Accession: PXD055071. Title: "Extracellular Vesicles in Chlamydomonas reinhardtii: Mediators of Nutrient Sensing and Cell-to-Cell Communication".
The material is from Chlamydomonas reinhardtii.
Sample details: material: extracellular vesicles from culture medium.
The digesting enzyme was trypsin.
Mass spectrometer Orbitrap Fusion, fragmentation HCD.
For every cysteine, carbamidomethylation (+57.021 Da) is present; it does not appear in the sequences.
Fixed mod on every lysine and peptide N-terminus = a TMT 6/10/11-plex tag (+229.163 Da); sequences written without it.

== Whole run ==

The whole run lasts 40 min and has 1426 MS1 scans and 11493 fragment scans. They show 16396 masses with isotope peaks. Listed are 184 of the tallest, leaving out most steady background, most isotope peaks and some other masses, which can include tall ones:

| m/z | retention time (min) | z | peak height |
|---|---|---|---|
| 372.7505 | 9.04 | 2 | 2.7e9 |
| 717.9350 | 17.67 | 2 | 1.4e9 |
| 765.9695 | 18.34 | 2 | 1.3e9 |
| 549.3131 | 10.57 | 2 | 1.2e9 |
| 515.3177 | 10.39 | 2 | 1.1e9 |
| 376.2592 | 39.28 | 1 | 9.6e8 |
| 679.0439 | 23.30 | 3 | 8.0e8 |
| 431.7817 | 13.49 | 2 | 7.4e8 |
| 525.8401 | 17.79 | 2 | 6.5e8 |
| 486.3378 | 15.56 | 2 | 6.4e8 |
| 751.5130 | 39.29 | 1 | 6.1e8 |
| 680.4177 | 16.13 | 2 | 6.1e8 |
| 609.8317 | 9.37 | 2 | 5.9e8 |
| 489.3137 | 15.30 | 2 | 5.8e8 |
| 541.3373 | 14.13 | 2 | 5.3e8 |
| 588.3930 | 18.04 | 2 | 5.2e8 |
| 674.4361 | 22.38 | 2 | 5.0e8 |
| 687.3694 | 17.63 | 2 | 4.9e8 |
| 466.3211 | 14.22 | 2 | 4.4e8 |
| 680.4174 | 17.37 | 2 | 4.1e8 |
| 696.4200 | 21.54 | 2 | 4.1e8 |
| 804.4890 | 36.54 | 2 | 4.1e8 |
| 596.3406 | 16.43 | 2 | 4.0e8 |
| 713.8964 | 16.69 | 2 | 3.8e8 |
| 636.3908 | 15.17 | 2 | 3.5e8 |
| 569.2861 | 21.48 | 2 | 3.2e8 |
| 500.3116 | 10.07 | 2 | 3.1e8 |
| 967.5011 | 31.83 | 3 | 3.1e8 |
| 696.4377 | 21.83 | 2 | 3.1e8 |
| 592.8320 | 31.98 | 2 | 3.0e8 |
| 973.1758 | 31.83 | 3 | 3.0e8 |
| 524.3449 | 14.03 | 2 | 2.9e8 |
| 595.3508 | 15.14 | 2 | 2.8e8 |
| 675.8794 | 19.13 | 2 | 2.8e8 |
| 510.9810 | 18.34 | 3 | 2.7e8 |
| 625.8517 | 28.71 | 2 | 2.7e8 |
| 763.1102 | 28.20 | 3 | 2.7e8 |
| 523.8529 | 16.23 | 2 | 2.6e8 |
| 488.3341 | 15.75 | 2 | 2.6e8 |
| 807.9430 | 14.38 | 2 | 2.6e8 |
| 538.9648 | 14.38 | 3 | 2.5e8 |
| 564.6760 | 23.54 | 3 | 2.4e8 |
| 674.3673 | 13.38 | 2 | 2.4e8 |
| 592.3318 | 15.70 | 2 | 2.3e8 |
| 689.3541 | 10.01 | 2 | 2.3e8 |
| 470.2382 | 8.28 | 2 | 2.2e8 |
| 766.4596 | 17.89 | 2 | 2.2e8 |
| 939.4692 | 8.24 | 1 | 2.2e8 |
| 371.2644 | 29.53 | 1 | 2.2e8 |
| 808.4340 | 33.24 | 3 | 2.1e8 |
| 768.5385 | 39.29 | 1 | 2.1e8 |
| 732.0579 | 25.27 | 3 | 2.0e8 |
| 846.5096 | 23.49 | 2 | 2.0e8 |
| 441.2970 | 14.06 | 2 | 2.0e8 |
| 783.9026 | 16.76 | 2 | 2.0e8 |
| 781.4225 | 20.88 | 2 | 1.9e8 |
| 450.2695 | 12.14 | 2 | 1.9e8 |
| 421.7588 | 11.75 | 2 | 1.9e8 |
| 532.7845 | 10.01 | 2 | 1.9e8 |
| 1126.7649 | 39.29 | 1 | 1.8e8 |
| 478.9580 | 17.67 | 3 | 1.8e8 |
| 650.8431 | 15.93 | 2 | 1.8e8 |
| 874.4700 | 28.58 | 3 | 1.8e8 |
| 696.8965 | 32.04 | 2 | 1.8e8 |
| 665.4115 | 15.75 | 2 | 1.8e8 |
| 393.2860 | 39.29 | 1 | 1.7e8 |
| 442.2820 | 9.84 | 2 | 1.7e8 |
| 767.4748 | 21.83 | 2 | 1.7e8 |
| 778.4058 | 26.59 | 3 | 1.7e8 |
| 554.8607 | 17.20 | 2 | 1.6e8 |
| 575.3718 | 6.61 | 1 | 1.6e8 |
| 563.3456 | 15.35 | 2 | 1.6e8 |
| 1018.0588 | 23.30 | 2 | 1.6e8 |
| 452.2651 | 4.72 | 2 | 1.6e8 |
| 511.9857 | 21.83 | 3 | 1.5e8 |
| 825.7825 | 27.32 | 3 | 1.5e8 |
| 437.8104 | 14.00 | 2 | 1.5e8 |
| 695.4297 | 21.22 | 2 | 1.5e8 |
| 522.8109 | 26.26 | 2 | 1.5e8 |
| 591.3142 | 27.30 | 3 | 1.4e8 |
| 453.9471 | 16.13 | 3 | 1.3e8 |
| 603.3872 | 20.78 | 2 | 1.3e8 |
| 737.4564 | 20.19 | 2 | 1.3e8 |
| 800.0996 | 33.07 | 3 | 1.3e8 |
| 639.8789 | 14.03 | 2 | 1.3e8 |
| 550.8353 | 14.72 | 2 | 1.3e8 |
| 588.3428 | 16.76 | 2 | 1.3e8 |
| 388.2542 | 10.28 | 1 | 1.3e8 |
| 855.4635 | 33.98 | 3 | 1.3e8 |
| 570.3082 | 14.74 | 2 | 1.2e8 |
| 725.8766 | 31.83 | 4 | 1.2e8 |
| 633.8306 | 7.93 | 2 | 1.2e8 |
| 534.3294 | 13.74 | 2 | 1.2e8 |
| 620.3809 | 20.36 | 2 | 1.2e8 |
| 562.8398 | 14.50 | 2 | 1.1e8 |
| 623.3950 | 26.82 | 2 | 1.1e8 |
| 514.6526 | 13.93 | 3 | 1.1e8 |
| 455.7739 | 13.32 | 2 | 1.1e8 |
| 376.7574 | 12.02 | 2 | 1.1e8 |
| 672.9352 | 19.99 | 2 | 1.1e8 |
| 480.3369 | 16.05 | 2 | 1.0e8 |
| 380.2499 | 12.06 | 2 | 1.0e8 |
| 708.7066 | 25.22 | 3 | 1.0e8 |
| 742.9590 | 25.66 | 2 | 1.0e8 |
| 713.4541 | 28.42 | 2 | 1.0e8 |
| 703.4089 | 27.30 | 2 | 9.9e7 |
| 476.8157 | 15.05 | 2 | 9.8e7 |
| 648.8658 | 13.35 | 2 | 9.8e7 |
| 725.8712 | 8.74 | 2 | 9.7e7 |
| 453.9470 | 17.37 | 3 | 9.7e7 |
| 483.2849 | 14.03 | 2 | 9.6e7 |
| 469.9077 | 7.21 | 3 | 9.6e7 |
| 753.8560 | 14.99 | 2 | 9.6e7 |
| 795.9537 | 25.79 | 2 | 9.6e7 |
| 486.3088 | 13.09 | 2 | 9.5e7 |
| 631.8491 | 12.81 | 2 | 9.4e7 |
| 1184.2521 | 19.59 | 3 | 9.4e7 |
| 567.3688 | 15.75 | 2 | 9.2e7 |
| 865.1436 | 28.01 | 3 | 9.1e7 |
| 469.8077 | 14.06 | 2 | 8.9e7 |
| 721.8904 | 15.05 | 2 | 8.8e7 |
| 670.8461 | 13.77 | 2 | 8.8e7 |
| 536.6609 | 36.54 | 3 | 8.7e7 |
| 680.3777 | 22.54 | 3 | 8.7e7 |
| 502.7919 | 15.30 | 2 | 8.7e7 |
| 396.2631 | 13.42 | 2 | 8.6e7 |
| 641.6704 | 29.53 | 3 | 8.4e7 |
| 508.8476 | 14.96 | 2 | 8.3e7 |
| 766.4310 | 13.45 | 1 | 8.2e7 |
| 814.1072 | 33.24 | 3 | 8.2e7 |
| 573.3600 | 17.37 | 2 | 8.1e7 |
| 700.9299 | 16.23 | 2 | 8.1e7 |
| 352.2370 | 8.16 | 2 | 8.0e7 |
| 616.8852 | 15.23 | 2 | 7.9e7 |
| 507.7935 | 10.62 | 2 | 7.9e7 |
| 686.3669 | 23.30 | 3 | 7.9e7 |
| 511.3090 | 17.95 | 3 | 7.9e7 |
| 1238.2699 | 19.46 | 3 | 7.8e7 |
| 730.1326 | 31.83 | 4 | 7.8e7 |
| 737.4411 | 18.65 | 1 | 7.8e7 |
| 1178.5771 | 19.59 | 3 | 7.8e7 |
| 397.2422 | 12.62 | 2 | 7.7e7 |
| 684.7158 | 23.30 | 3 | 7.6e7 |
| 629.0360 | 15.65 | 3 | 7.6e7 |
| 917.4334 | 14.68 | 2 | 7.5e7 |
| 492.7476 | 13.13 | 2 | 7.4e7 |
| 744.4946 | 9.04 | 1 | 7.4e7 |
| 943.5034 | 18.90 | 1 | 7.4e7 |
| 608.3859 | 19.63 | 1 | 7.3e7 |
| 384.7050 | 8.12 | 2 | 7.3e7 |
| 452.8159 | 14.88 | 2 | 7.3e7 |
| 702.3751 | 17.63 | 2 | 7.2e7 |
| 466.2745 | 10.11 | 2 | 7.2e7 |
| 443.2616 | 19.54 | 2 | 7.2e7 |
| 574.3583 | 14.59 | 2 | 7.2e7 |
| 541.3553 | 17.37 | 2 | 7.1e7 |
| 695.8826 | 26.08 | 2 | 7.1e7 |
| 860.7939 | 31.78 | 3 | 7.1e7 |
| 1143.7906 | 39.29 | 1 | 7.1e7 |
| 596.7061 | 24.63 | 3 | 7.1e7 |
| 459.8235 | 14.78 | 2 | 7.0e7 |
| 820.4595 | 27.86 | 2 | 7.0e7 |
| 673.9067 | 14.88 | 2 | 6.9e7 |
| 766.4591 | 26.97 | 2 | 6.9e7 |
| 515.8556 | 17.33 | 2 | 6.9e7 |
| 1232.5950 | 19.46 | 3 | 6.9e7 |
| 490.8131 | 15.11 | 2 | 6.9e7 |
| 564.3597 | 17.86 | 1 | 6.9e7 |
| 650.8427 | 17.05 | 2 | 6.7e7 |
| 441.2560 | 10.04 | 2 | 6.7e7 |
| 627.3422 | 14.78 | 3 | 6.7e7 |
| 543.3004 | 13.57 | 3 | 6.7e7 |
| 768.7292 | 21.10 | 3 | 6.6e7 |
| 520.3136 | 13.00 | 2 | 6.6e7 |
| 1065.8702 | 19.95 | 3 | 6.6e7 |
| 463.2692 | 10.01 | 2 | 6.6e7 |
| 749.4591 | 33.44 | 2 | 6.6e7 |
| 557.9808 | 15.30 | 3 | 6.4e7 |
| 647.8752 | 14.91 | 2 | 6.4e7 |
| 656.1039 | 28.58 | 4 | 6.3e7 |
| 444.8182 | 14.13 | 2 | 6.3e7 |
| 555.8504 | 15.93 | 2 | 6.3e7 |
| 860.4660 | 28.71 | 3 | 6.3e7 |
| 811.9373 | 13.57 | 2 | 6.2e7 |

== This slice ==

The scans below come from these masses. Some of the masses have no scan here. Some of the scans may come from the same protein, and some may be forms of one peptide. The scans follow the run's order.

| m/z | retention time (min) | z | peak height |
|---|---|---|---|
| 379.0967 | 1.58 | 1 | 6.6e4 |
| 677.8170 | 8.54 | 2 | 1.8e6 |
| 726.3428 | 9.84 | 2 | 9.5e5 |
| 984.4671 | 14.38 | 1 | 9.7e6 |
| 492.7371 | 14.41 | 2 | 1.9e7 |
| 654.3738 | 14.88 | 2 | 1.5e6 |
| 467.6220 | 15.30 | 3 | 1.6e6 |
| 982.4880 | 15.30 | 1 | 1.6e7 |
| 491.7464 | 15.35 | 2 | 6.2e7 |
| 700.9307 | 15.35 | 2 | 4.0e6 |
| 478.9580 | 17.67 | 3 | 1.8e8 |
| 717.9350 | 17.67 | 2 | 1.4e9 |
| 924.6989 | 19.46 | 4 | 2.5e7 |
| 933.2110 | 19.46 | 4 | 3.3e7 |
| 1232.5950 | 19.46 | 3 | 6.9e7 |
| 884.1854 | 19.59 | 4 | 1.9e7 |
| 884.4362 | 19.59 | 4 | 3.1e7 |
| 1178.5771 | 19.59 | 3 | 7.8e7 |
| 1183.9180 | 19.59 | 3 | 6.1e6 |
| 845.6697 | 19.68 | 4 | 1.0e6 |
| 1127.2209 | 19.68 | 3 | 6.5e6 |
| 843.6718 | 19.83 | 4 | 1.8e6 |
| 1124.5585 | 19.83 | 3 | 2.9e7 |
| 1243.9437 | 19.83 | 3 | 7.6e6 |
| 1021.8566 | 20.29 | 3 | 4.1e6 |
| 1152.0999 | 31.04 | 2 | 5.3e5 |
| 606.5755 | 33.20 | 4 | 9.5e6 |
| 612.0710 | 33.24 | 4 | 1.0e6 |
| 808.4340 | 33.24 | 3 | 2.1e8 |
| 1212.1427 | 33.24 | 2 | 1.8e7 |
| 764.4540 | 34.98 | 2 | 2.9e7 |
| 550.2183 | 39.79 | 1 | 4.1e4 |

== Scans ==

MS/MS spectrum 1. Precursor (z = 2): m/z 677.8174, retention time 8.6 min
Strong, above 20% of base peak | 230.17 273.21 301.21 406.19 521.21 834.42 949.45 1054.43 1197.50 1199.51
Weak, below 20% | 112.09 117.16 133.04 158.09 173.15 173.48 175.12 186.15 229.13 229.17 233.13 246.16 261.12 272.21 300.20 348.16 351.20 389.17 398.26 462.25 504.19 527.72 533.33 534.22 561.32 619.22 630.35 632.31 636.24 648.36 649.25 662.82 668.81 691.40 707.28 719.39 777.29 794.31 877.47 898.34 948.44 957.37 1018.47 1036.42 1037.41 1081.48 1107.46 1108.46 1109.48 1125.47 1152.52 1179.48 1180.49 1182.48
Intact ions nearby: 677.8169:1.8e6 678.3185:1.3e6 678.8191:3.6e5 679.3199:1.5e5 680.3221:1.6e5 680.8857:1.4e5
Candidates, best first: {"APYSADDCAR": "99%"}
From: Uncharacterized protein (CHLRE_09g392867v5, A0A2K3DCH9)
Assigned peaks:
ion	m/z
y(1)	175.12
y(2)	246.16
y(3)	406.19
y(4)	521.21
y(5)	636.24
y(6)	707.28
y(7)	794.31
y(8)	957.37
y(9)	1054.43
y(9)++	527.72
b(1)	301.21
b(2)	398.26
b(3)	561.32
b(4)	648.36
b(5)	719.39
b(6)	834.42
b(7)	949.45
b(8)	1109.48
y(1)-NH3	158.09
y(2)-NH3	229.13
y(4)-NH3	504.19
y(5)-NH3	619.22
y(7)-NH3	777.29
y(9)-H2O	1036.42
y(9)-NH3	1037.41
b(4)-H2O	630.35
a(1)	273.21
a(3)	533.33
a(5)	691.40
a(8)	1081.48
prec-H2O++	668.81
PY-CO internal	233.13
PY internal	261.12
PYS internal	348.16
PYSAD internal	534.22
PYSADD internal	649.25
imm(R-NH3)	112.09
imm(C(cam))	133.04
whole tag	230.17

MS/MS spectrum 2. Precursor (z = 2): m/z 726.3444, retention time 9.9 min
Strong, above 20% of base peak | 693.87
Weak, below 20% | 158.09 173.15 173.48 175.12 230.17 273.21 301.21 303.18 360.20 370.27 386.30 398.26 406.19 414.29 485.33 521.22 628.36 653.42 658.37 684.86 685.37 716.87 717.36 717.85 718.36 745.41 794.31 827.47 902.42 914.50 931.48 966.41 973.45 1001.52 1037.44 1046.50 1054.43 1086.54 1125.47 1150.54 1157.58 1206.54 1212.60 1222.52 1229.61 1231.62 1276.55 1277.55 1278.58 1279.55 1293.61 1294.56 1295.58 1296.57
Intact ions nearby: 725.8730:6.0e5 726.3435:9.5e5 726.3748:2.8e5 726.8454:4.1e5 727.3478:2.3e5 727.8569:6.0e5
Compared with scan 1, the neutral mass is about 97.05 Da heavier. Recurring here: that scan's y(1), y(3), y(4), y(7) and y(9). Shifted by that mass: that scan's b(1) to 398.26 (b(2) here), b(3) to 658.37 (b(4) here), b(4) to 745.41 (b(5) here), b(6) to 931.48 (b(7) here), b(7) to 1046.50 (b(8) here).
Candidates, best first: {"PAPYSADDCAR": "99%"}
From: Uncharacterized protein (CHLRE_09g392867v5, A0A2K3DCH9)
Assigned peaks:
ion	m/z
y(1)	175.12
y(3)	406.19
y(4)	521.22
y(7)	794.31
y(9)	1054.43
y(10)	1125.47
b(2)	398.26
b(4)	658.37
b(5)	745.41
b(7)	931.48
b(8)	1046.50
b(9)	1206.54
b(10)	1277.55
y(1)-NH3	158.09
a(2)	370.27
whole tag	230.17

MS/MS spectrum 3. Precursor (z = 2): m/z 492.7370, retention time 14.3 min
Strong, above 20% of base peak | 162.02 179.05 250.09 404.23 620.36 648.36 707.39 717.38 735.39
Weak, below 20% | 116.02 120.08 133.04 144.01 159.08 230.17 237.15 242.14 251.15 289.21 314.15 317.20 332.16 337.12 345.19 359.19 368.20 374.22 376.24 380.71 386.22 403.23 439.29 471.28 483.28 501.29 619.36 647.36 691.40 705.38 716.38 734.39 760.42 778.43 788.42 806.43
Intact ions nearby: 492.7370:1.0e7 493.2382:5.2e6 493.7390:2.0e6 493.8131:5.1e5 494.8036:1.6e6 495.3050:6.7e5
Candidates, best first: {"SSPFSAC": "99%"}
From: Uncharacterized protein (CHLRE_09g392867v5, A0A2K3DCH9)
Assigned peaks:
ion	m/z
y(1)	179.05
y(2)	250.09
y(3)	337.12
b(1)	317.20
b(2)	404.23
b(3)	501.29
b(4)	648.36
b(5)	735.39
b(6)	806.43
b(2)-H2O	386.22
b(3)-H2O	483.28
b(5)-H2O	717.38
b(6)-H2O	788.42
a(1)	289.21
a(2)	376.24
a(4)	620.36
a(5)	707.39
a(6)	778.43
SA internal	159.08
SPF-H2O internal	314.15
SPF internal	332.16
imm(F)	120.08
imm(C(cam))	133.04
whole tag	230.17

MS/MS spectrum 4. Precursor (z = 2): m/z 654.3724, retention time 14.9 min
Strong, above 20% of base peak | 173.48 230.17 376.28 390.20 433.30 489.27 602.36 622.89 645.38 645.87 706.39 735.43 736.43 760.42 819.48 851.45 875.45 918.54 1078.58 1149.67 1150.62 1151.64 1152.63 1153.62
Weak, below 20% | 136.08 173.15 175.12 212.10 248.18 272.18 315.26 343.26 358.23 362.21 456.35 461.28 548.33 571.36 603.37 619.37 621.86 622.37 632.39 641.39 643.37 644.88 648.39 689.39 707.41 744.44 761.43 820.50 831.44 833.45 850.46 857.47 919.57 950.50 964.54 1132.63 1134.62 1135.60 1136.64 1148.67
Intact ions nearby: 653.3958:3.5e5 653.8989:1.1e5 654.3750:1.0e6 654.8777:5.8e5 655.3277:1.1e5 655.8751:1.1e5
Candidates, best first: {"CVLSADGK": "99%"}
From: Uncharacterized protein (CHLRE_09g392867v5, A0A2K3DCH9)
Assigned peaks:
ion	m/z
y(1)	376.28
y(2)	433.30
y(3)	548.33
y(4)	619.37
y(5)	706.39
y(6)	819.48
y(7)	918.54
b(1)	390.20
b(2)	489.27
b(3)	602.36
b(4)	689.39
b(5)	760.42
b(6)	875.45
a(1)	362.21
a(2)	461.28
prec-NH3++	645.87
whole tag	230.17

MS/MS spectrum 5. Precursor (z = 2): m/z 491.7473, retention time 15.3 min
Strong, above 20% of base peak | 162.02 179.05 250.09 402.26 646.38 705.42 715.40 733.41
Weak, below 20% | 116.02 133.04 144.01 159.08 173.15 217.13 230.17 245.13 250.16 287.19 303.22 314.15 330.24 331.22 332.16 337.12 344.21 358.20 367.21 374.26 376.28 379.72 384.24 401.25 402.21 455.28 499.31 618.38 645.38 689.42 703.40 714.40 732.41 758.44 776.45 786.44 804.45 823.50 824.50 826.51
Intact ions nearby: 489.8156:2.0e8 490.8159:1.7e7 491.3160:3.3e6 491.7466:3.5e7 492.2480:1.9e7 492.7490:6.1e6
Candidates, best first: {"TAPFSAC": "99%"}
From: Uncharacterized protein (CHLRE_09g392867v5, A0A2K3DCH9)
Assigned peaks:
ion	m/z
y(1)	179.05
y(2)	250.09
y(3)	337.12
b(1)	331.22
b(2)	402.26
b(3)	499.31
b(4)	646.38
b(5)	733.41
b(6)	804.45
b(2)-H2O	384.24
b(5)-H2O	715.40
b(6)-H2O	786.44
a(1)	303.22
a(2)	374.26
a(4)	618.38
a(5)	705.42
a(6)	776.45
SA internal	159.08
PF-CO internal	217.13
PF internal	245.13
PFS-H2O internal	314.15
PFS internal	332.16
imm(C(cam))	133.04
whole tag	230.17

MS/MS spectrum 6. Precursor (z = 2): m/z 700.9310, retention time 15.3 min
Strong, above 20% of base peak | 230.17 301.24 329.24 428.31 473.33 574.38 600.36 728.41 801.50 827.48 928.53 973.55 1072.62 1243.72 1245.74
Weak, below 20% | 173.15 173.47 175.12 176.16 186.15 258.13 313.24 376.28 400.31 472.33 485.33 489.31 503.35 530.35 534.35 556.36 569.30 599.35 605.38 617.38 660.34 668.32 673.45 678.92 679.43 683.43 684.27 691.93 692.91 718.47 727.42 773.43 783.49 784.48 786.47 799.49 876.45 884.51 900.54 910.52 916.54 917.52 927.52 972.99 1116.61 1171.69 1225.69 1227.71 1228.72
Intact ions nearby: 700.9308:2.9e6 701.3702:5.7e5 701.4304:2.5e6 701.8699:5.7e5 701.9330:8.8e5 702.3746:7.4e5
Candidates, best first: {"VVGDQVTPK": "99%"}
From: Uncharacterized protein (CHLRE_09g392867v5, A0A2K3DCH9)
Assigned peaks:
ion	m/z
y(1)	376.28
y(2)	473.33
y(3)	574.38
y(4)	673.45
y(5)	801.50
y(6)	916.54
y(7)	973.55
y(8)	1072.62
b(1)	329.24
b(2)	428.31
b(3)	485.33
b(4)	600.36
b(5)	728.41
b(6)	827.48
b(7)	928.53
y(3)-H2O	556.36
y(5)-H2O	783.49
y(5)-NH3	784.48
b(7)-H2O	910.52
a(1)	301.24
a(2)	400.31
a(6)	799.49
a(7)	900.54
prec-H2O++	691.93
whole tag	230.17

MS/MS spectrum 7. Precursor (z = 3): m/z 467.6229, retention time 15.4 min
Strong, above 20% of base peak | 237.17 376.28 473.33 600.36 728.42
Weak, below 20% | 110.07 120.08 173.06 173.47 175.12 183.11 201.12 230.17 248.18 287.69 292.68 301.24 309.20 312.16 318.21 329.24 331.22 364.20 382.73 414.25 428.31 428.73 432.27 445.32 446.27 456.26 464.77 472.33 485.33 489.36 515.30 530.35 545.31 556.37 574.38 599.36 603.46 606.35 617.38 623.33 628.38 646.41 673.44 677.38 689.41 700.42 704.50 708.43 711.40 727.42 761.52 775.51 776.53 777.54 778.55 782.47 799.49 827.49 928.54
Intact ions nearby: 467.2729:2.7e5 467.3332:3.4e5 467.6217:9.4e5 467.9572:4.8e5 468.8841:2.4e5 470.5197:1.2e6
The same neutral mass as scan 6, in a different charge state and at about the same time. Shared peaks include that scan's b(4), b(5), b(6), b(7), y(1), y(2), y(3) and y(4).
Candidates, best first: {"VVGDQVTPK": "99%"}
From: Uncharacterized protein (CHLRE_09g392867v5, A0A2K3DCH9)
Assigned peaks:
ion	m/z
y(1)	376.28
y(2)	473.33
y(2)++	237.17
y(3)	574.38
y(3)++	287.69
y(4)	673.44
b(1)	329.24
b(2)	428.31
b(3)	485.33
b(4)	600.36
b(5)	728.42
b(6)	827.49
b(7)	928.54
y(3)-H2O	556.37
b(5)-NH3	711.40
a(1)	301.24
a(5)	700.42
a(6)	799.49
GD internal	173.06
VT-H2O internal	183.11
VT internal	201.12
whole tag	230.17

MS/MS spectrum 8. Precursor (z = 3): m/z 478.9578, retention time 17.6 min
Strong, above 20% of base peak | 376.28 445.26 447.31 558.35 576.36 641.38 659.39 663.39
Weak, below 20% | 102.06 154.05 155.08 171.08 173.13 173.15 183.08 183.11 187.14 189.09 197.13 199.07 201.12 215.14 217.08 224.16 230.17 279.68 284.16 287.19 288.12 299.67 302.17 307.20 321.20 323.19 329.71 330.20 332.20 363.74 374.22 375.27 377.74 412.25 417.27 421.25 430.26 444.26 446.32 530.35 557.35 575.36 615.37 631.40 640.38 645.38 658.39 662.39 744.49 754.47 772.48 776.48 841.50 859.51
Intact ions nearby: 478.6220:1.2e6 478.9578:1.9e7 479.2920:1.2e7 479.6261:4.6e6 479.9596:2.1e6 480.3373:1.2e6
Candidates, best first: {"GSALTISEAK": "99%"}
From: Uncharacterized protein (CHLRE_09g392867v5, A0A2K3DCH9)
Assigned peaks:
ion	m/z
y(1)	376.28
y(2)	447.31
y(2)++	224.16
y(3)	576.36
y(4)	663.39
y(4)++	332.20
y(5)	776.48
b(1)	287.19
b(2)	374.22
b(3)	445.26
b(4)	558.35
b(5)	659.39
b(6)	772.48
b(7)	859.51
y(3)-H2O++	279.68
y(4)-H2O	645.38
y(4)-H2O++	323.19
y(6)-H2O++	430.26
b(5)-H2O	641.38
b(6)-H2O	754.47
b(7)-H2O	841.50
a(3)	417.27
a(4)	530.35
a(5)	631.40
a(6)	744.49
IS-CO internal	173.13
IS-H2O internal	183.11
LT-CO internal	187.14
SE-CO internal	189.09
LT-H2O internal	197.13
SE-H2O internal	199.07
IS internal	201.12
LT internal	215.14
SE internal	217.08
TIS-H2O internal	284.16
SEA internal	288.12
TIS internal	302.17
imm(E)	102.06
whole tag	230.17

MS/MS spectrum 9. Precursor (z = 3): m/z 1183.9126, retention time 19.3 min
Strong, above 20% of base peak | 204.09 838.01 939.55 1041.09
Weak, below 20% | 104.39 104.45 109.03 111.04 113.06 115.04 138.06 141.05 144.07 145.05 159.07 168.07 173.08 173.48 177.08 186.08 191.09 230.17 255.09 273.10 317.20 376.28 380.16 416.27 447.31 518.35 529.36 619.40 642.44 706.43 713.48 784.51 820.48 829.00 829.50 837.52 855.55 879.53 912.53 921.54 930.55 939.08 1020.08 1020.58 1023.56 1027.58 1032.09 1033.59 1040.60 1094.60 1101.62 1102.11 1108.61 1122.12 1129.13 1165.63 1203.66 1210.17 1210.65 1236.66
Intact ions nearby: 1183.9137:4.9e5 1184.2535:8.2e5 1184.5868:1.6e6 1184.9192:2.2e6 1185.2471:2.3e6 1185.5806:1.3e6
Candidates, best first: {"SVIIAAANSTAAK with an N-glycan of about 1874 Da, composition not settled, taking the precursor as the M+1 isotope peak": "90%"}
From: Uncharacterized protein (CHLRE_09g392867v5, A0A2K3DCH9)
Assigned peaks:
ion	m/z
y(1)	376.28
y(2)	447.31
y(3)	518.35
y(4)	619.40
y(5)	706.43
y(6)	820.48
y(9)	1033.59
b(1)	317.20
b(2)	416.27
b(3)	529.36
b(4)	642.44
b(5)	713.48
b(6)	784.51
b(7)	855.55
HexNAc fragment	138.06
HexNAc fragment	144.07
HexNAc-2H2O	168.07
HexNAc-H2O	186.08
HexNAc	204.09
Y0++	838.01
Y1++	939.55
Y2++	1041.09
Y3++	1122.12
whole tag	230.17

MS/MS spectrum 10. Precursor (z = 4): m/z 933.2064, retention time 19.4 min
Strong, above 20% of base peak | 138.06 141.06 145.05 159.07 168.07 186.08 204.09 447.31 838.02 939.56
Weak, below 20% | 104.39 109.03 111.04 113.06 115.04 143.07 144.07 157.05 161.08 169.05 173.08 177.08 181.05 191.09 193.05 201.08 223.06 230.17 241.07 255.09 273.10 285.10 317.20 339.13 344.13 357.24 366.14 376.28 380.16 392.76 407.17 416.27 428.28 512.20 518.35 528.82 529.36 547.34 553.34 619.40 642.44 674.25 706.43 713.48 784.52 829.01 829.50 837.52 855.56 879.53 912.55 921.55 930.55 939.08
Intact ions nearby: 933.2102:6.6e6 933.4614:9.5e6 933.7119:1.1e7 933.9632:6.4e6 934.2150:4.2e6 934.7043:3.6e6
Candidates, best first: {"SVIIAAAN[Glycan:HexNAc7Hex3Fuc1]STAAK picked at isotope +1": "90%"}
From: Uncharacterized protein (CHLRE_09g392867v5, A0A2K3DCH9)
Assigned peaks:
ion	m/z
y(1)	376.28
y(2)	447.31
y(3)	518.35
y(4)	619.40
y(5)	706.43
b(1)	317.20
b(2)	416.27
b(3)	529.36
b(4)	642.44
b(5)	713.48
b(6)	784.52
b(7)	855.56
HexNAc fragment	138.06
HexNAc fragment	144.07
HexNAc-2H2O	168.07
HexNAc-H2O	186.08
HexNAc	204.09
HexHexNAc	366.14
HexHexNAcFuc	512.20
Y0++	838.02
Y1++	939.56
whole tag	230.17

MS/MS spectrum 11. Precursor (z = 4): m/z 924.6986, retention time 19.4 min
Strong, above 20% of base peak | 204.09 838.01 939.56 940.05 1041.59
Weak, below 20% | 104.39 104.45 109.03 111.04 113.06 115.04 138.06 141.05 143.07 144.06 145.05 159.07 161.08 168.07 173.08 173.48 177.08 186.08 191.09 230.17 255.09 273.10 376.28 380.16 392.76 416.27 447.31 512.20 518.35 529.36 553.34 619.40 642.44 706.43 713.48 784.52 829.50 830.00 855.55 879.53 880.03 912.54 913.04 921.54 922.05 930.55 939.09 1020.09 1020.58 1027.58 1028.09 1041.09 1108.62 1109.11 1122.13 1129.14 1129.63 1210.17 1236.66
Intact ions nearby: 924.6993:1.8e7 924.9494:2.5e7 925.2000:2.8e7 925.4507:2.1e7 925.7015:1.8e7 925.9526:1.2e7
Candidates, best first: {"SVIIAAANSTAAK plus an N-glycan near 2020 Da; its composition is open, taking the precursor as the M+1 isotope peak": "90%"}
From: Uncharacterized protein (CHLRE_09g392867v5, A0A2K3DCH9)
Assigned peaks:
ion	m/z
y(1)	376.28
y(2)	447.31
y(3)	518.35
y(4)	619.40
y(5)	706.43
b(2)	416.27
b(3)	529.36
b(4)	642.44
b(5)	713.48
b(6)	784.52
b(7)	855.55
HexNAc fragment	138.06
HexNAc fragment	144.06
HexNAc-2H2O	168.07
HexNAc-H2O	186.08
HexNAc	204.09
HexHexNAcFuc	512.20
Y0++	838.01
Y1++	939.56
Y2++	1041.09
Y3++	1122.13
whole tag	230.17
Y1++ 13C	940.05
Y2++ 13C	1041.59

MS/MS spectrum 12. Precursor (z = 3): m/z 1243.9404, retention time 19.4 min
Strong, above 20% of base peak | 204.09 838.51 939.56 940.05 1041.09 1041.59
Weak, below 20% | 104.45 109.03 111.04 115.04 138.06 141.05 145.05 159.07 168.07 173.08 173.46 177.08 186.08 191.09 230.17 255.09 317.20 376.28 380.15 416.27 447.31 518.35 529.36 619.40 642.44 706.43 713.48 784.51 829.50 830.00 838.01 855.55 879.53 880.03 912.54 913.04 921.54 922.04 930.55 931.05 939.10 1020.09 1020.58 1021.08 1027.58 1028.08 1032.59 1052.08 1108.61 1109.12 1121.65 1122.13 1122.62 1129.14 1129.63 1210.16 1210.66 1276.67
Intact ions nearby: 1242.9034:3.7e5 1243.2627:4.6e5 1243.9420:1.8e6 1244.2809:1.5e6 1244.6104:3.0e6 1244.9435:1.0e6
Candidates, best first: {"SVIIAAANSTAAK, glycosylated (about 2054 Da of glycan, composition uncertain), taking the precursor as the M+1 isotope peak": "90%"}
From: Uncharacterized protein (CHLRE_09g392867v5, A0A2K3DCH9)
Assigned peaks:
ion	m/z
y(1)	376.28
y(2)	447.31
y(3)	518.35
y(4)	619.40
y(5)	706.43
b(1)	317.20
b(2)	416.27
b(3)	529.36
b(4)	642.44
b(5)	713.48
b(6)	784.51
b(7)	855.55
HexNAc fragment	138.06
HexNAc-2H2O	168.07
HexNAc-H2O	186.08
HexNAc	204.09
Y0++	838.01
Y1++	939.56
Y2++	1041.09
whole tag	230.17
Y0++ 13C	838.51
Y1++ 13C	940.05
Y2++ 13C	1041.59

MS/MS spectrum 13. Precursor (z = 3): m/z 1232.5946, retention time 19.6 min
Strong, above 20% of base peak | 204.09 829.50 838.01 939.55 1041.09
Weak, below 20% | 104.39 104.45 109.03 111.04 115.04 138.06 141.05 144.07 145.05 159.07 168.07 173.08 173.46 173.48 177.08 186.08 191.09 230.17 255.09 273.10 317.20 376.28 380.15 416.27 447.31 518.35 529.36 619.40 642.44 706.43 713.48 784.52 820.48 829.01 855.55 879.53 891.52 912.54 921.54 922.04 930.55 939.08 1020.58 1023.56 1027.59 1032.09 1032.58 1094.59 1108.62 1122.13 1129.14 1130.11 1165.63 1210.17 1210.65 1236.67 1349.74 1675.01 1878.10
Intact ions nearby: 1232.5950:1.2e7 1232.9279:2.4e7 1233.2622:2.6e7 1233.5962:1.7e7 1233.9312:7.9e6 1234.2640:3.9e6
Candidates, best first: {"SVIIAAANSTAAK plus an N-glycan near 2020 Da; its composition is open, taking the precursor as the M+1 isotope peak": "90%"}
From: Uncharacterized protein (CHLRE_09g392867v5, A0A2K3DCH9)
Assigned peaks:
ion	m/z
y(1)	376.28
y(2)	447.31
y(3)	518.35
y(4)	619.40
y(5)	706.43
y(6)	820.48
y(7)	891.52
b(1)	317.20
b(2)	416.27
b(3)	529.36
b(4)	642.44
b(5)	713.48
b(6)	784.52
b(7)	855.55
HexNAc fragment	138.06
HexNAc fragment	144.07
HexNAc-2H2O	168.07
HexNAc-H2O	186.08
HexNAc	204.09
Y0++	838.01
Y1++	939.55
Y2++	1041.09
Y3++	1122.13
Y0	1675.01
Y1	1878.10
whole tag	230.17

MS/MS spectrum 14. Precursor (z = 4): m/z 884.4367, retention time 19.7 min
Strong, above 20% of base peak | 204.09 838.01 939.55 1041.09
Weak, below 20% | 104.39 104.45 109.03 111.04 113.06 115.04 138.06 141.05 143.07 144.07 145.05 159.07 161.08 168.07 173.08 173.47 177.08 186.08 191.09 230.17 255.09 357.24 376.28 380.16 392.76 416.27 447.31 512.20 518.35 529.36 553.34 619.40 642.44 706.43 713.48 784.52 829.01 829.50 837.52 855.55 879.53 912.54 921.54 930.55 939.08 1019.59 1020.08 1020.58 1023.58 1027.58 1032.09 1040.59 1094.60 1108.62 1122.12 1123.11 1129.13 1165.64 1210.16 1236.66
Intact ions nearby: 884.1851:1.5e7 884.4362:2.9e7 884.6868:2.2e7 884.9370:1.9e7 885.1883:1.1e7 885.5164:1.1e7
Candidates, best first: {"SVIIAAANSTAAK carrying about 1858 Da of N-glycan of unsettled composition, taking the precursor as the M+2 isotope peak": "90%"}
From: Uncharacterized protein (CHLRE_09g392867v5, A0A2K3DCH9)
Assigned peaks:
ion	m/z
y(1)	376.28
y(2)	447.31
y(3)	518.35
y(4)	619.40
y(5)	706.43
b(2)	416.27
b(3)	529.36
b(4)	642.44
b(5)	713.48
b(6)	784.52
b(7)	855.55
HexNAc fragment	138.06
HexNAc fragment	144.07
HexNAc-2H2O	168.07
HexNAc-H2O	186.08
HexNAc	204.09
HexHexNAcFuc	512.20
Y0++	838.01
Y1++	939.55
Y2++	1041.09
Y3++	1122.12
whole tag	230.17

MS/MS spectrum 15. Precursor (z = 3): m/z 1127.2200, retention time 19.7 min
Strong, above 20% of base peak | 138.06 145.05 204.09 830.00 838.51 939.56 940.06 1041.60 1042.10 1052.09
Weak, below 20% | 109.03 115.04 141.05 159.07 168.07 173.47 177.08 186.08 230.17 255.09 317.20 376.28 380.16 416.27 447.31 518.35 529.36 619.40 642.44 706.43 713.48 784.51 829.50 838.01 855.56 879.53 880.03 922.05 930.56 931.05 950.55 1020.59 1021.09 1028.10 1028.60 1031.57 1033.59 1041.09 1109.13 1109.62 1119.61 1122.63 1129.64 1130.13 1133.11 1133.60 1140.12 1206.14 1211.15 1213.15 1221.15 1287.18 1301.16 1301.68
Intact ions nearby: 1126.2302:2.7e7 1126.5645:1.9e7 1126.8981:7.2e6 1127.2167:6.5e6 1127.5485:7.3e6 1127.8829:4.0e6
Candidates, best first: {"SVIIAAAN[Glycan:HexNAc6Hex3]STAAK": "90%"}
From: Uncharacterized protein (CHLRE_09g392867v5, A0A2K3DCH9)
Assigned peaks:
ion	m/z
y(1)	376.28
y(2)	447.31
y(3)	518.35
y(4)	619.40
y(5)	706.43
y(9)	1033.59
b(1)	317.20
b(2)	416.27
b(3)	529.36
b(4)	642.44
b(5)	713.48
b(6)	784.51
b(7)	855.56
y(10)-NH3	1129.64
HexNAc fragment	138.06
HexNAc-2H2O	168.07
HexNAc-H2O	186.08
HexNAc	204.09
Y0++	838.01
Y1++	939.56
Y2++	1041.09
whole tag	230.17

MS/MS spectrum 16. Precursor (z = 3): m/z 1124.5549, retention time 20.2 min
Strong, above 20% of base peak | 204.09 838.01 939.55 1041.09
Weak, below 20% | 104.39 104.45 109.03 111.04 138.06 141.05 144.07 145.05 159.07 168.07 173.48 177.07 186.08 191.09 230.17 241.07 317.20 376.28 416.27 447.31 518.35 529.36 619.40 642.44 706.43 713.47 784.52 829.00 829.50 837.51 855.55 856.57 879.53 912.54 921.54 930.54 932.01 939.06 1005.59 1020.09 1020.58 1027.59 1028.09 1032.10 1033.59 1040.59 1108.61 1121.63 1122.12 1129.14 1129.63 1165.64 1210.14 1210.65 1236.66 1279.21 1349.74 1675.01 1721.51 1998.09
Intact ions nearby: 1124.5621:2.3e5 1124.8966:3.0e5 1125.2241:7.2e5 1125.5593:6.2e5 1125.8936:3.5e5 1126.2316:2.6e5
Candidates, best first: {"SVIIAAANSTAAK, glycosylated (about 1696 Da of glycan, composition uncertain), taking the precursor as the M+1 isotope peak": "90%"}
From: Uncharacterized protein (CHLRE_09g392867v5, A0A2K3DCH9)
Assigned peaks:
ion	m/z
y(1)	376.28
y(2)	447.31
y(3)	518.35
y(4)	619.40
y(5)	706.43
y(9)	1033.59
b(1)	317.20
b(2)	416.27
b(3)	529.36
b(4)	642.44
b(5)	713.47
b(6)	784.52
b(7)	855.55
HexNAc fragment	138.06
HexNAc fragment	144.07
HexNAc-2H2O	168.07
HexNAc-H2O	186.08
HexNAc	204.09
Y0++	838.01
Y1++	939.55
Y2++	1041.09
Y3++	1122.12
Y0	1675.01
whole tag	230.17

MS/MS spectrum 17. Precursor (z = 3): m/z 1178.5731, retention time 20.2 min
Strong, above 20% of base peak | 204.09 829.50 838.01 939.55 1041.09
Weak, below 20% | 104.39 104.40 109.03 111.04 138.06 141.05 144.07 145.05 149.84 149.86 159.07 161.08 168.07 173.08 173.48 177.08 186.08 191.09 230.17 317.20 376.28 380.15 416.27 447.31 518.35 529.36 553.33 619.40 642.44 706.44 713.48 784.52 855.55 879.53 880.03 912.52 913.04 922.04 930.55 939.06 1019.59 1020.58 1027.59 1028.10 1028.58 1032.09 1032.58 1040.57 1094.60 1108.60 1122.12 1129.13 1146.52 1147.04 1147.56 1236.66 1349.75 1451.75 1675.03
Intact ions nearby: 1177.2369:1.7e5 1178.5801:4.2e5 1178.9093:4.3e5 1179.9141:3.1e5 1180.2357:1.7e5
Candidates, best first: {"SVIIAAANSTAAK with an N-glycan of about 1858 Da, composition not settled, taking the precursor as the M+1 isotope peak": "90%"}
From: Uncharacterized protein (CHLRE_09g392867v5, A0A2K3DCH9)
Assigned peaks:
ion	m/z
y(1)	376.28
y(2)	447.31
y(3)	518.35
y(4)	619.40
b(1)	317.20
b(2)	416.27
b(3)	529.36
b(4)	642.44
b(5)	713.48
b(6)	784.52
b(7)	855.55
HexNAc fragment	138.06
HexNAc fragment	144.07
HexNAc-2H2O	168.07
HexNAc-H2O	186.08
HexNAc	204.09
Y0++	838.01
Y1++	939.55
Y2++	1041.09
Y3++	1122.12
Y0	1675.03
whole tag	230.17

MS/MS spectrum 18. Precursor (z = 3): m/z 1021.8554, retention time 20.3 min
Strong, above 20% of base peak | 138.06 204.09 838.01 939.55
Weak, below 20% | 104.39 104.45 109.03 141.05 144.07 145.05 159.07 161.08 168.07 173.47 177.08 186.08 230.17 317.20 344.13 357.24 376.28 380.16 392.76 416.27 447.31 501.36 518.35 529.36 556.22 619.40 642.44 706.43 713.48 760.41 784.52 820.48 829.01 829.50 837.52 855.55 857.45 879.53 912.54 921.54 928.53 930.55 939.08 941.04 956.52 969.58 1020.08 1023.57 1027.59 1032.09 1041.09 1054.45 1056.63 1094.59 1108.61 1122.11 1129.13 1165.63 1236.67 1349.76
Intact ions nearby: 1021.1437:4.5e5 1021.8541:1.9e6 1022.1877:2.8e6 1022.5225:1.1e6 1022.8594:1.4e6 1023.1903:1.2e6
Candidates, best first: {"SVIIAAANSTAAK carrying about 1388 Da of N-glycan of unsettled composition, taking the precursor as the M+1 isotope peak": "90%"}
From: Uncharacterized protein (CHLRE_09g392867v5, A0A2K3DCH9)
Assigned peaks:
ion	m/z
y(1)	376.28
y(2)	447.31
y(3)	518.35
y(4)	619.40
y(5)	706.43
y(6)	820.48
b(1)	317.20
b(2)	416.27
b(3)	529.36
b(4)	642.44
b(5)	713.48
b(6)	784.52
b(7)	855.55
b(9)	1056.63
a(3)	501.36
HexNAc fragment	138.06
HexNAc fragment	144.07
HexNAc-2H2O	168.07
HexNAc-H2O	186.08
HexNAc	204.09
Y0++	838.01
Y1++	939.55
Y2++	1041.09
Y3++	1122.11
whole tag	230.17

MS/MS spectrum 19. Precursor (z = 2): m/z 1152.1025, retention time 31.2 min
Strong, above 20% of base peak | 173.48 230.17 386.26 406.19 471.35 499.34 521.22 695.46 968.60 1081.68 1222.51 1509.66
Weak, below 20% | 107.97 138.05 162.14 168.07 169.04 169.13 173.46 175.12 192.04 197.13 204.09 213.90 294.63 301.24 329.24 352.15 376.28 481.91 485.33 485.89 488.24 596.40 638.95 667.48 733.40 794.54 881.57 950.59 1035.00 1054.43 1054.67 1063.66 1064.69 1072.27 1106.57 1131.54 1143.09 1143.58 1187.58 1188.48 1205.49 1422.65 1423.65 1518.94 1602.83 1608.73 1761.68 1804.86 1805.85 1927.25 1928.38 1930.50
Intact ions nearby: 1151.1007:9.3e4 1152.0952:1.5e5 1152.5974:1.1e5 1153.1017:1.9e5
Compared with scan 2, the neutral mass is about 851.52 Da heavier. Shared peaks include that scan's y(1), y(3), y(4) and y(9).
Candidates, best first: {"VGLPVVSSIPAPYSADDCAR": "99%"}
From: Uncharacterized protein (CHLRE_09g392867v5, A0A2K3DCH9)
Assigned peaks:
ion	m/z
y(1)	175.12
y(3)	406.19
y(4)	521.22
y(9)	1054.43
y(11)	1222.51
y(13)	1422.65
y(14)	1509.66
y(15)	1608.73
y(17)	1804.86
b(1)	329.24
b(2)	386.26
b(3)	499.34
b(4)	596.40
b(5)	695.46
b(6)	794.54
b(7)	881.57
b(8)	968.60
b(9)	1081.68
y(11)-NH3	1205.49
b(8)-H2O	950.59
b(9)-H2O	1063.66
a(1)	301.24
a(3)	471.35
prec-H2O++	1143.09
prec-NH3++	1143.58
PV-CO internal	169.13
PV internal	197.13
whole tag	230.17
y(13) 13C	1423.65
y(17) 13C	1805.85

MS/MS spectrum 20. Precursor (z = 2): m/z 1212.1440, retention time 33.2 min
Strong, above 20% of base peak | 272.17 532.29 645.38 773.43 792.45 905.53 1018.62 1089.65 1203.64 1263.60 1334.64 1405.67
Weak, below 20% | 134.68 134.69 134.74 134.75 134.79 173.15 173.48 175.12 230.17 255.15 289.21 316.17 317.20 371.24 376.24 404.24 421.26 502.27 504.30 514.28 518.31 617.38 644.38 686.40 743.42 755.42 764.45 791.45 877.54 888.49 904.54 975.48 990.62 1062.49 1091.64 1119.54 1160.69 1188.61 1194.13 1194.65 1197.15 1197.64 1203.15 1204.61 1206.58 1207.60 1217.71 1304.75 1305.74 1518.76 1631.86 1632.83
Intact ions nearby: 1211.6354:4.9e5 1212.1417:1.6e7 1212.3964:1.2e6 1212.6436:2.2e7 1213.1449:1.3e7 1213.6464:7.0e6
Candidates, best first: {"SSQLFLLAAGSGSSDSPAFVPR": "99%"}
From: Uncharacterized protein (CHLRE_09g392867v5, A0A2K3DCH9)
Assigned peaks:
ion	m/z
y(1)	175.12
y(2)	272.17
y(3)	371.24
y(4)	518.31
y(6)	686.40
y(7)	773.43
y(11)	1119.54
y(12)	1206.58
y(13)	1263.60
y(14)	1334.64
y(15)	1405.67
y(16)	1518.76
y(17)	1631.86
b(1)	317.20
b(2)	404.24
b(3)	532.29
b(4)	645.38
b(5)	792.45
b(6)	905.53
b(7)	1018.62
b(8)	1089.65
b(9)	1160.69
b(10)	1217.71
b(11)	1304.75
y(2)-NH3	255.15
y(7)-H2O	755.42
b(3)-H2O	514.28
b(15)-H2O	1632.83
a(1)	289.21
a(2)	376.24
a(3)	504.30
a(4)	617.38
a(5)	764.45
a(6)	877.54
a(7)	990.62
prec-NH3++	1203.64
PAF internal	316.17
whole tag	230.17

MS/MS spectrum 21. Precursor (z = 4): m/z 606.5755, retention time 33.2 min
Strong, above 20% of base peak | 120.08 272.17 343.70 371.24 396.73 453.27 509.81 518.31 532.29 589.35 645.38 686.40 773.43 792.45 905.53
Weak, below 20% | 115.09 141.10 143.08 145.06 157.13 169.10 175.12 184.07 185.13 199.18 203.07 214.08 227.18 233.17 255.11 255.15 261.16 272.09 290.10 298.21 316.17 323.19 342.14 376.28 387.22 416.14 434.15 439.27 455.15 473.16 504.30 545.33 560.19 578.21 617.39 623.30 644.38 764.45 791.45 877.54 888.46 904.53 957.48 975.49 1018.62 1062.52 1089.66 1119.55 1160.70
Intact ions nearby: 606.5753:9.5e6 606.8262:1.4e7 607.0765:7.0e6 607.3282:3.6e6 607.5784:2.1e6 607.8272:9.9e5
The same neutral mass as scan 20, in a different charge state and at about the same time. Shared peaks include that scan's b(9), y(1), y(2), y(3), y(4), y(6), y(7) and y(11).
Candidates, best first: {"SSQLFLLAAGSGSSDSPAFVPR": "99%"}
From: Uncharacterized protein (CHLRE_09g392867v5, A0A2K3DCH9)
Assigned peaks:
ion	m/z
y(1)	175.12
y(2)	272.17
y(3)	371.24
y(4)	518.31
y(5)	589.35
y(6)	686.40
y(6)++	343.70
y(7)	773.43
y(7)++	387.22
y(8)	888.46
y(9)	975.49
y(10)	1062.52
y(11)	1119.55
b(3)	532.29
b(4)	645.38
b(5)	792.45
b(6)	905.53
b(7)	1018.62
b(8)	1089.66
b(9)	1160.70
y(2)-NH3	255.15
y(9)-H2O	957.48
y(13)-H2O++	623.30
a(3)	504.30
a(4)	617.39
a(5)	764.45
a(6)	877.54
AA-CO internal	115.09
PA-CO internal	141.10
AA internal	143.08
GS internal	145.06
LA-CO internal	157.13
PA internal	169.10
LA internal	185.13
LL-CO internal	199.18
SD internal	203.07
LL internal	227.18
LF-CO internal	233.17
LF internal	261.16
SSD-H2O internal	272.09
SSD internal	290.10
LLA internal	298.21
PAF internal	316.17
imm(F)	120.08

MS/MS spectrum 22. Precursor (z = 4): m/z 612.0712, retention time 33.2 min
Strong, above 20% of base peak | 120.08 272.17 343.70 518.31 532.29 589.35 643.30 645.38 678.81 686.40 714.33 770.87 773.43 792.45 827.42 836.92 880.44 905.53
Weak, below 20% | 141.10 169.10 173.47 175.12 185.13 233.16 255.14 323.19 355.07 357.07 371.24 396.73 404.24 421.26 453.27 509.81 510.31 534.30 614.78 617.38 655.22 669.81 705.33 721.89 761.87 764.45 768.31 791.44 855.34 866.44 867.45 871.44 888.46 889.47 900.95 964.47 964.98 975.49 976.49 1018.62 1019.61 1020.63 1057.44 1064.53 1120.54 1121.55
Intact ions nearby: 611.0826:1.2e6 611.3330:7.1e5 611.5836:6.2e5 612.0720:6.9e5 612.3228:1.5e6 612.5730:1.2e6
Candidates, best first: none found

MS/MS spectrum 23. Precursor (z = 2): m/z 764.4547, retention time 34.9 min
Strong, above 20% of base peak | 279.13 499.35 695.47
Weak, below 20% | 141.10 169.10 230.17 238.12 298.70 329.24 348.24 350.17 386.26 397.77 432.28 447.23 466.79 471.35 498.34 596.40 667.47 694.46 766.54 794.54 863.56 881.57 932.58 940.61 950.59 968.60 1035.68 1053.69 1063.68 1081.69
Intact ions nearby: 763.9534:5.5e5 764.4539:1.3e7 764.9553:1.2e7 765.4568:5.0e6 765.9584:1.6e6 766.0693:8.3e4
Compared with scan 19, this peptide measures about 775.30 Da lighter. Recurring here: that scan's b(2), b(3), b(4), b(5), b(6), b(7), b(8) and b(9). Moved by the same mass: scan 19's y(9) to 279.13 (y(2) here), y(11) to 447.23 (y(4) here).
Candidates, best first: {"VGLPVVSSIPAPY": "99%"}
From: Uncharacterized protein (CHLRE_09g392867v5, A0A2K3DCH9)
Assigned peaks:
ion	m/z
y(2)	279.13
y(3)	350.17
y(4)	447.23
b(1)	329.24
b(2)	386.26
b(3)	499.35
b(4)	596.40
b(5)	695.47
b(6)	794.54
b(7)	881.57
b(8)	968.60
b(9)	1081.69
b(7)-H2O	863.56
b(8)-H2O	950.59
b(9)-H2O	1063.68
a(3)	471.35
a(5)	667.47
a(6)	766.54
a(8)	940.61
a(9)	1053.69
PA-CO internal	141.10
PA internal	169.10
whole tag	230.17

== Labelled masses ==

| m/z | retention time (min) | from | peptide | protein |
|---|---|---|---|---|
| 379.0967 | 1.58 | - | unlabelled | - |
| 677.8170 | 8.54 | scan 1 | APYSADDCAR | Uncharacterized protein (A0A2K3DCH9) |
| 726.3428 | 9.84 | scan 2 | PAPYSADDCAR | Uncharacterized protein (A0A2K3DCH9) |
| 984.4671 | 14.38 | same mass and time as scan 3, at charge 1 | SSPFSAC | Uncharacterized protein (A0A2K3DCH9) |
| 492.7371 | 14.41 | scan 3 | SSPFSAC | Uncharacterized protein (A0A2K3DCH9) |
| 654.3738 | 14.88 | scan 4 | CVLSADGK | Uncharacterized protein (A0A2K3DCH9) |
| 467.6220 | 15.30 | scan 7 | VVGDQVTPK | Uncharacterized protein (A0A2K3DCH9) |
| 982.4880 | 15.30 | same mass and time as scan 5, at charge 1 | TAPFSAC | Uncharacterized protein (A0A2K3DCH9) |
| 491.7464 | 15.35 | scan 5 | TAPFSAC | Uncharacterized protein (A0A2K3DCH9) |
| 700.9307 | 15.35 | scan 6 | VVGDQVTPK | Uncharacterized protein (A0A2K3DCH9) |
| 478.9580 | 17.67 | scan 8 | GSALTISEAK | Uncharacterized protein (A0A2K3DCH9) |
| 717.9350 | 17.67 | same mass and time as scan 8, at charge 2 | GSALTISEAK | Uncharacterized protein (A0A2K3DCH9) |
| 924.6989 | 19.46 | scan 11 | SVIIAAANSTAAK, glycosylated (about 2020 Da of glycan, composition uncertain), taking the precursor as the M+1 isotope peak | Uncharacterized protein (A0A2K3DCH9) |
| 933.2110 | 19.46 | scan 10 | SVIIAAAN[Glycan:HexNAc7Hex3Fuc1]STAAK picked at isotope +1 | Uncharacterized protein (A0A2K3DCH9) |
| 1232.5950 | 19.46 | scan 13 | SVIIAAANSTAAK plus an N-glycan near 2020 Da; its composition is open, taking the precursor as the M+1 isotope peak | Uncharacterized protein (A0A2K3DCH9) |
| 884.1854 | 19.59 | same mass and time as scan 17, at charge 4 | SVIIAAANSTAAK with an N-glycan of about 1858 Da, composition not settled, taking the precursor as the M+1 isotope peak | Uncharacterized protein (A0A2K3DCH9) |
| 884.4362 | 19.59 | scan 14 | SVIIAAANSTAAK, glycosylated (about 1858 Da of glycan, composition uncertain), taking the precursor as the M+2 isotope peak | Uncharacterized protein (A0A2K3DCH9) |
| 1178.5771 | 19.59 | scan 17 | SVIIAAANSTAAK carrying about 1858 Da of N-glycan of unsettled composition, taking the precursor as the M+1 isotope peak | Uncharacterized protein (A0A2K3DCH9) |
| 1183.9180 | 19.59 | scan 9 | SVIIAAANSTAAK with an N-glycan of about 1874 Da, composition not settled, taking the precursor as the M+1 isotope peak | Uncharacterized protein (A0A2K3DCH9) |
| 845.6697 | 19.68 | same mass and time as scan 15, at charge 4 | SVIIAAAN[Glycan:HexNAc6Hex3]STAAK | Uncharacterized protein (A0A2K3DCH9) |
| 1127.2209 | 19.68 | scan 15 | SVIIAAAN[Glycan:HexNAc6Hex3]STAAK | Uncharacterized protein (A0A2K3DCH9) |
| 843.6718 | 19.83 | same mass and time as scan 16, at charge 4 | SVIIAAANSTAAK carrying about 1696 Da of N-glycan of unsettled composition, taking the precursor as the M+1 isotope peak | Uncharacterized protein (A0A2K3DCH9) |
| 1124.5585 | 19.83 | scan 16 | SVIIAAANSTAAK carrying about 1696 Da of N-glycan of unsettled composition, taking the precursor as the M+1 isotope peak | Uncharacterized protein (A0A2K3DCH9) |
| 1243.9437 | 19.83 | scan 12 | SVIIAAANSTAAK plus an N-glycan near 2054 Da; its composition is open, taking the precursor as the M+1 isotope peak | Uncharacterized protein (A0A2K3DCH9) |
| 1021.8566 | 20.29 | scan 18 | SVIIAAANSTAAK carrying about 1388 Da of N-glycan of unsettled composition, taking the precursor as the M+1 isotope peak | Uncharacterized protein (A0A2K3DCH9) |
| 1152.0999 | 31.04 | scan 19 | VGLPVVSSIPAPYSADDCAR | Uncharacterized protein (A0A2K3DCH9) |
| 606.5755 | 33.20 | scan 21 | SSQLFLLAAGSGSSDSPAFVPR | Uncharacterized protein (A0A2K3DCH9) |
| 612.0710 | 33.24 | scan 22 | unlabelled | - |
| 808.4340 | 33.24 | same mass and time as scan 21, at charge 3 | SSQLFLLAAGSGSSDSPAFVPR | Uncharacterized protein (A0A2K3DCH9) |
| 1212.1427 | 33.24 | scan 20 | SSQLFLLAAGSGSSDSPAFVPR | Uncharacterized protein (A0A2K3DCH9) |
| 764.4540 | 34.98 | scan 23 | VGLPVVSSIPAPY | Uncharacterized protein (A0A2K3DCH9) |
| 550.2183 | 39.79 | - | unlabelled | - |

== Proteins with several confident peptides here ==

- Scans 1, 2, 3, 4, 5, 6, 7, 8, 9, 10, 11, 12, 13, 14, 15, 16, 17, 18, 19, 20, 21 and 23: 11 peptides of Uncharacterized protein (CHLRE_09g392867v5, A0A2K3DCH9). These scans cover residues 241-247, 312-344, 349-356, 476-484, 558-564 and 696-727 of its 4389 residues.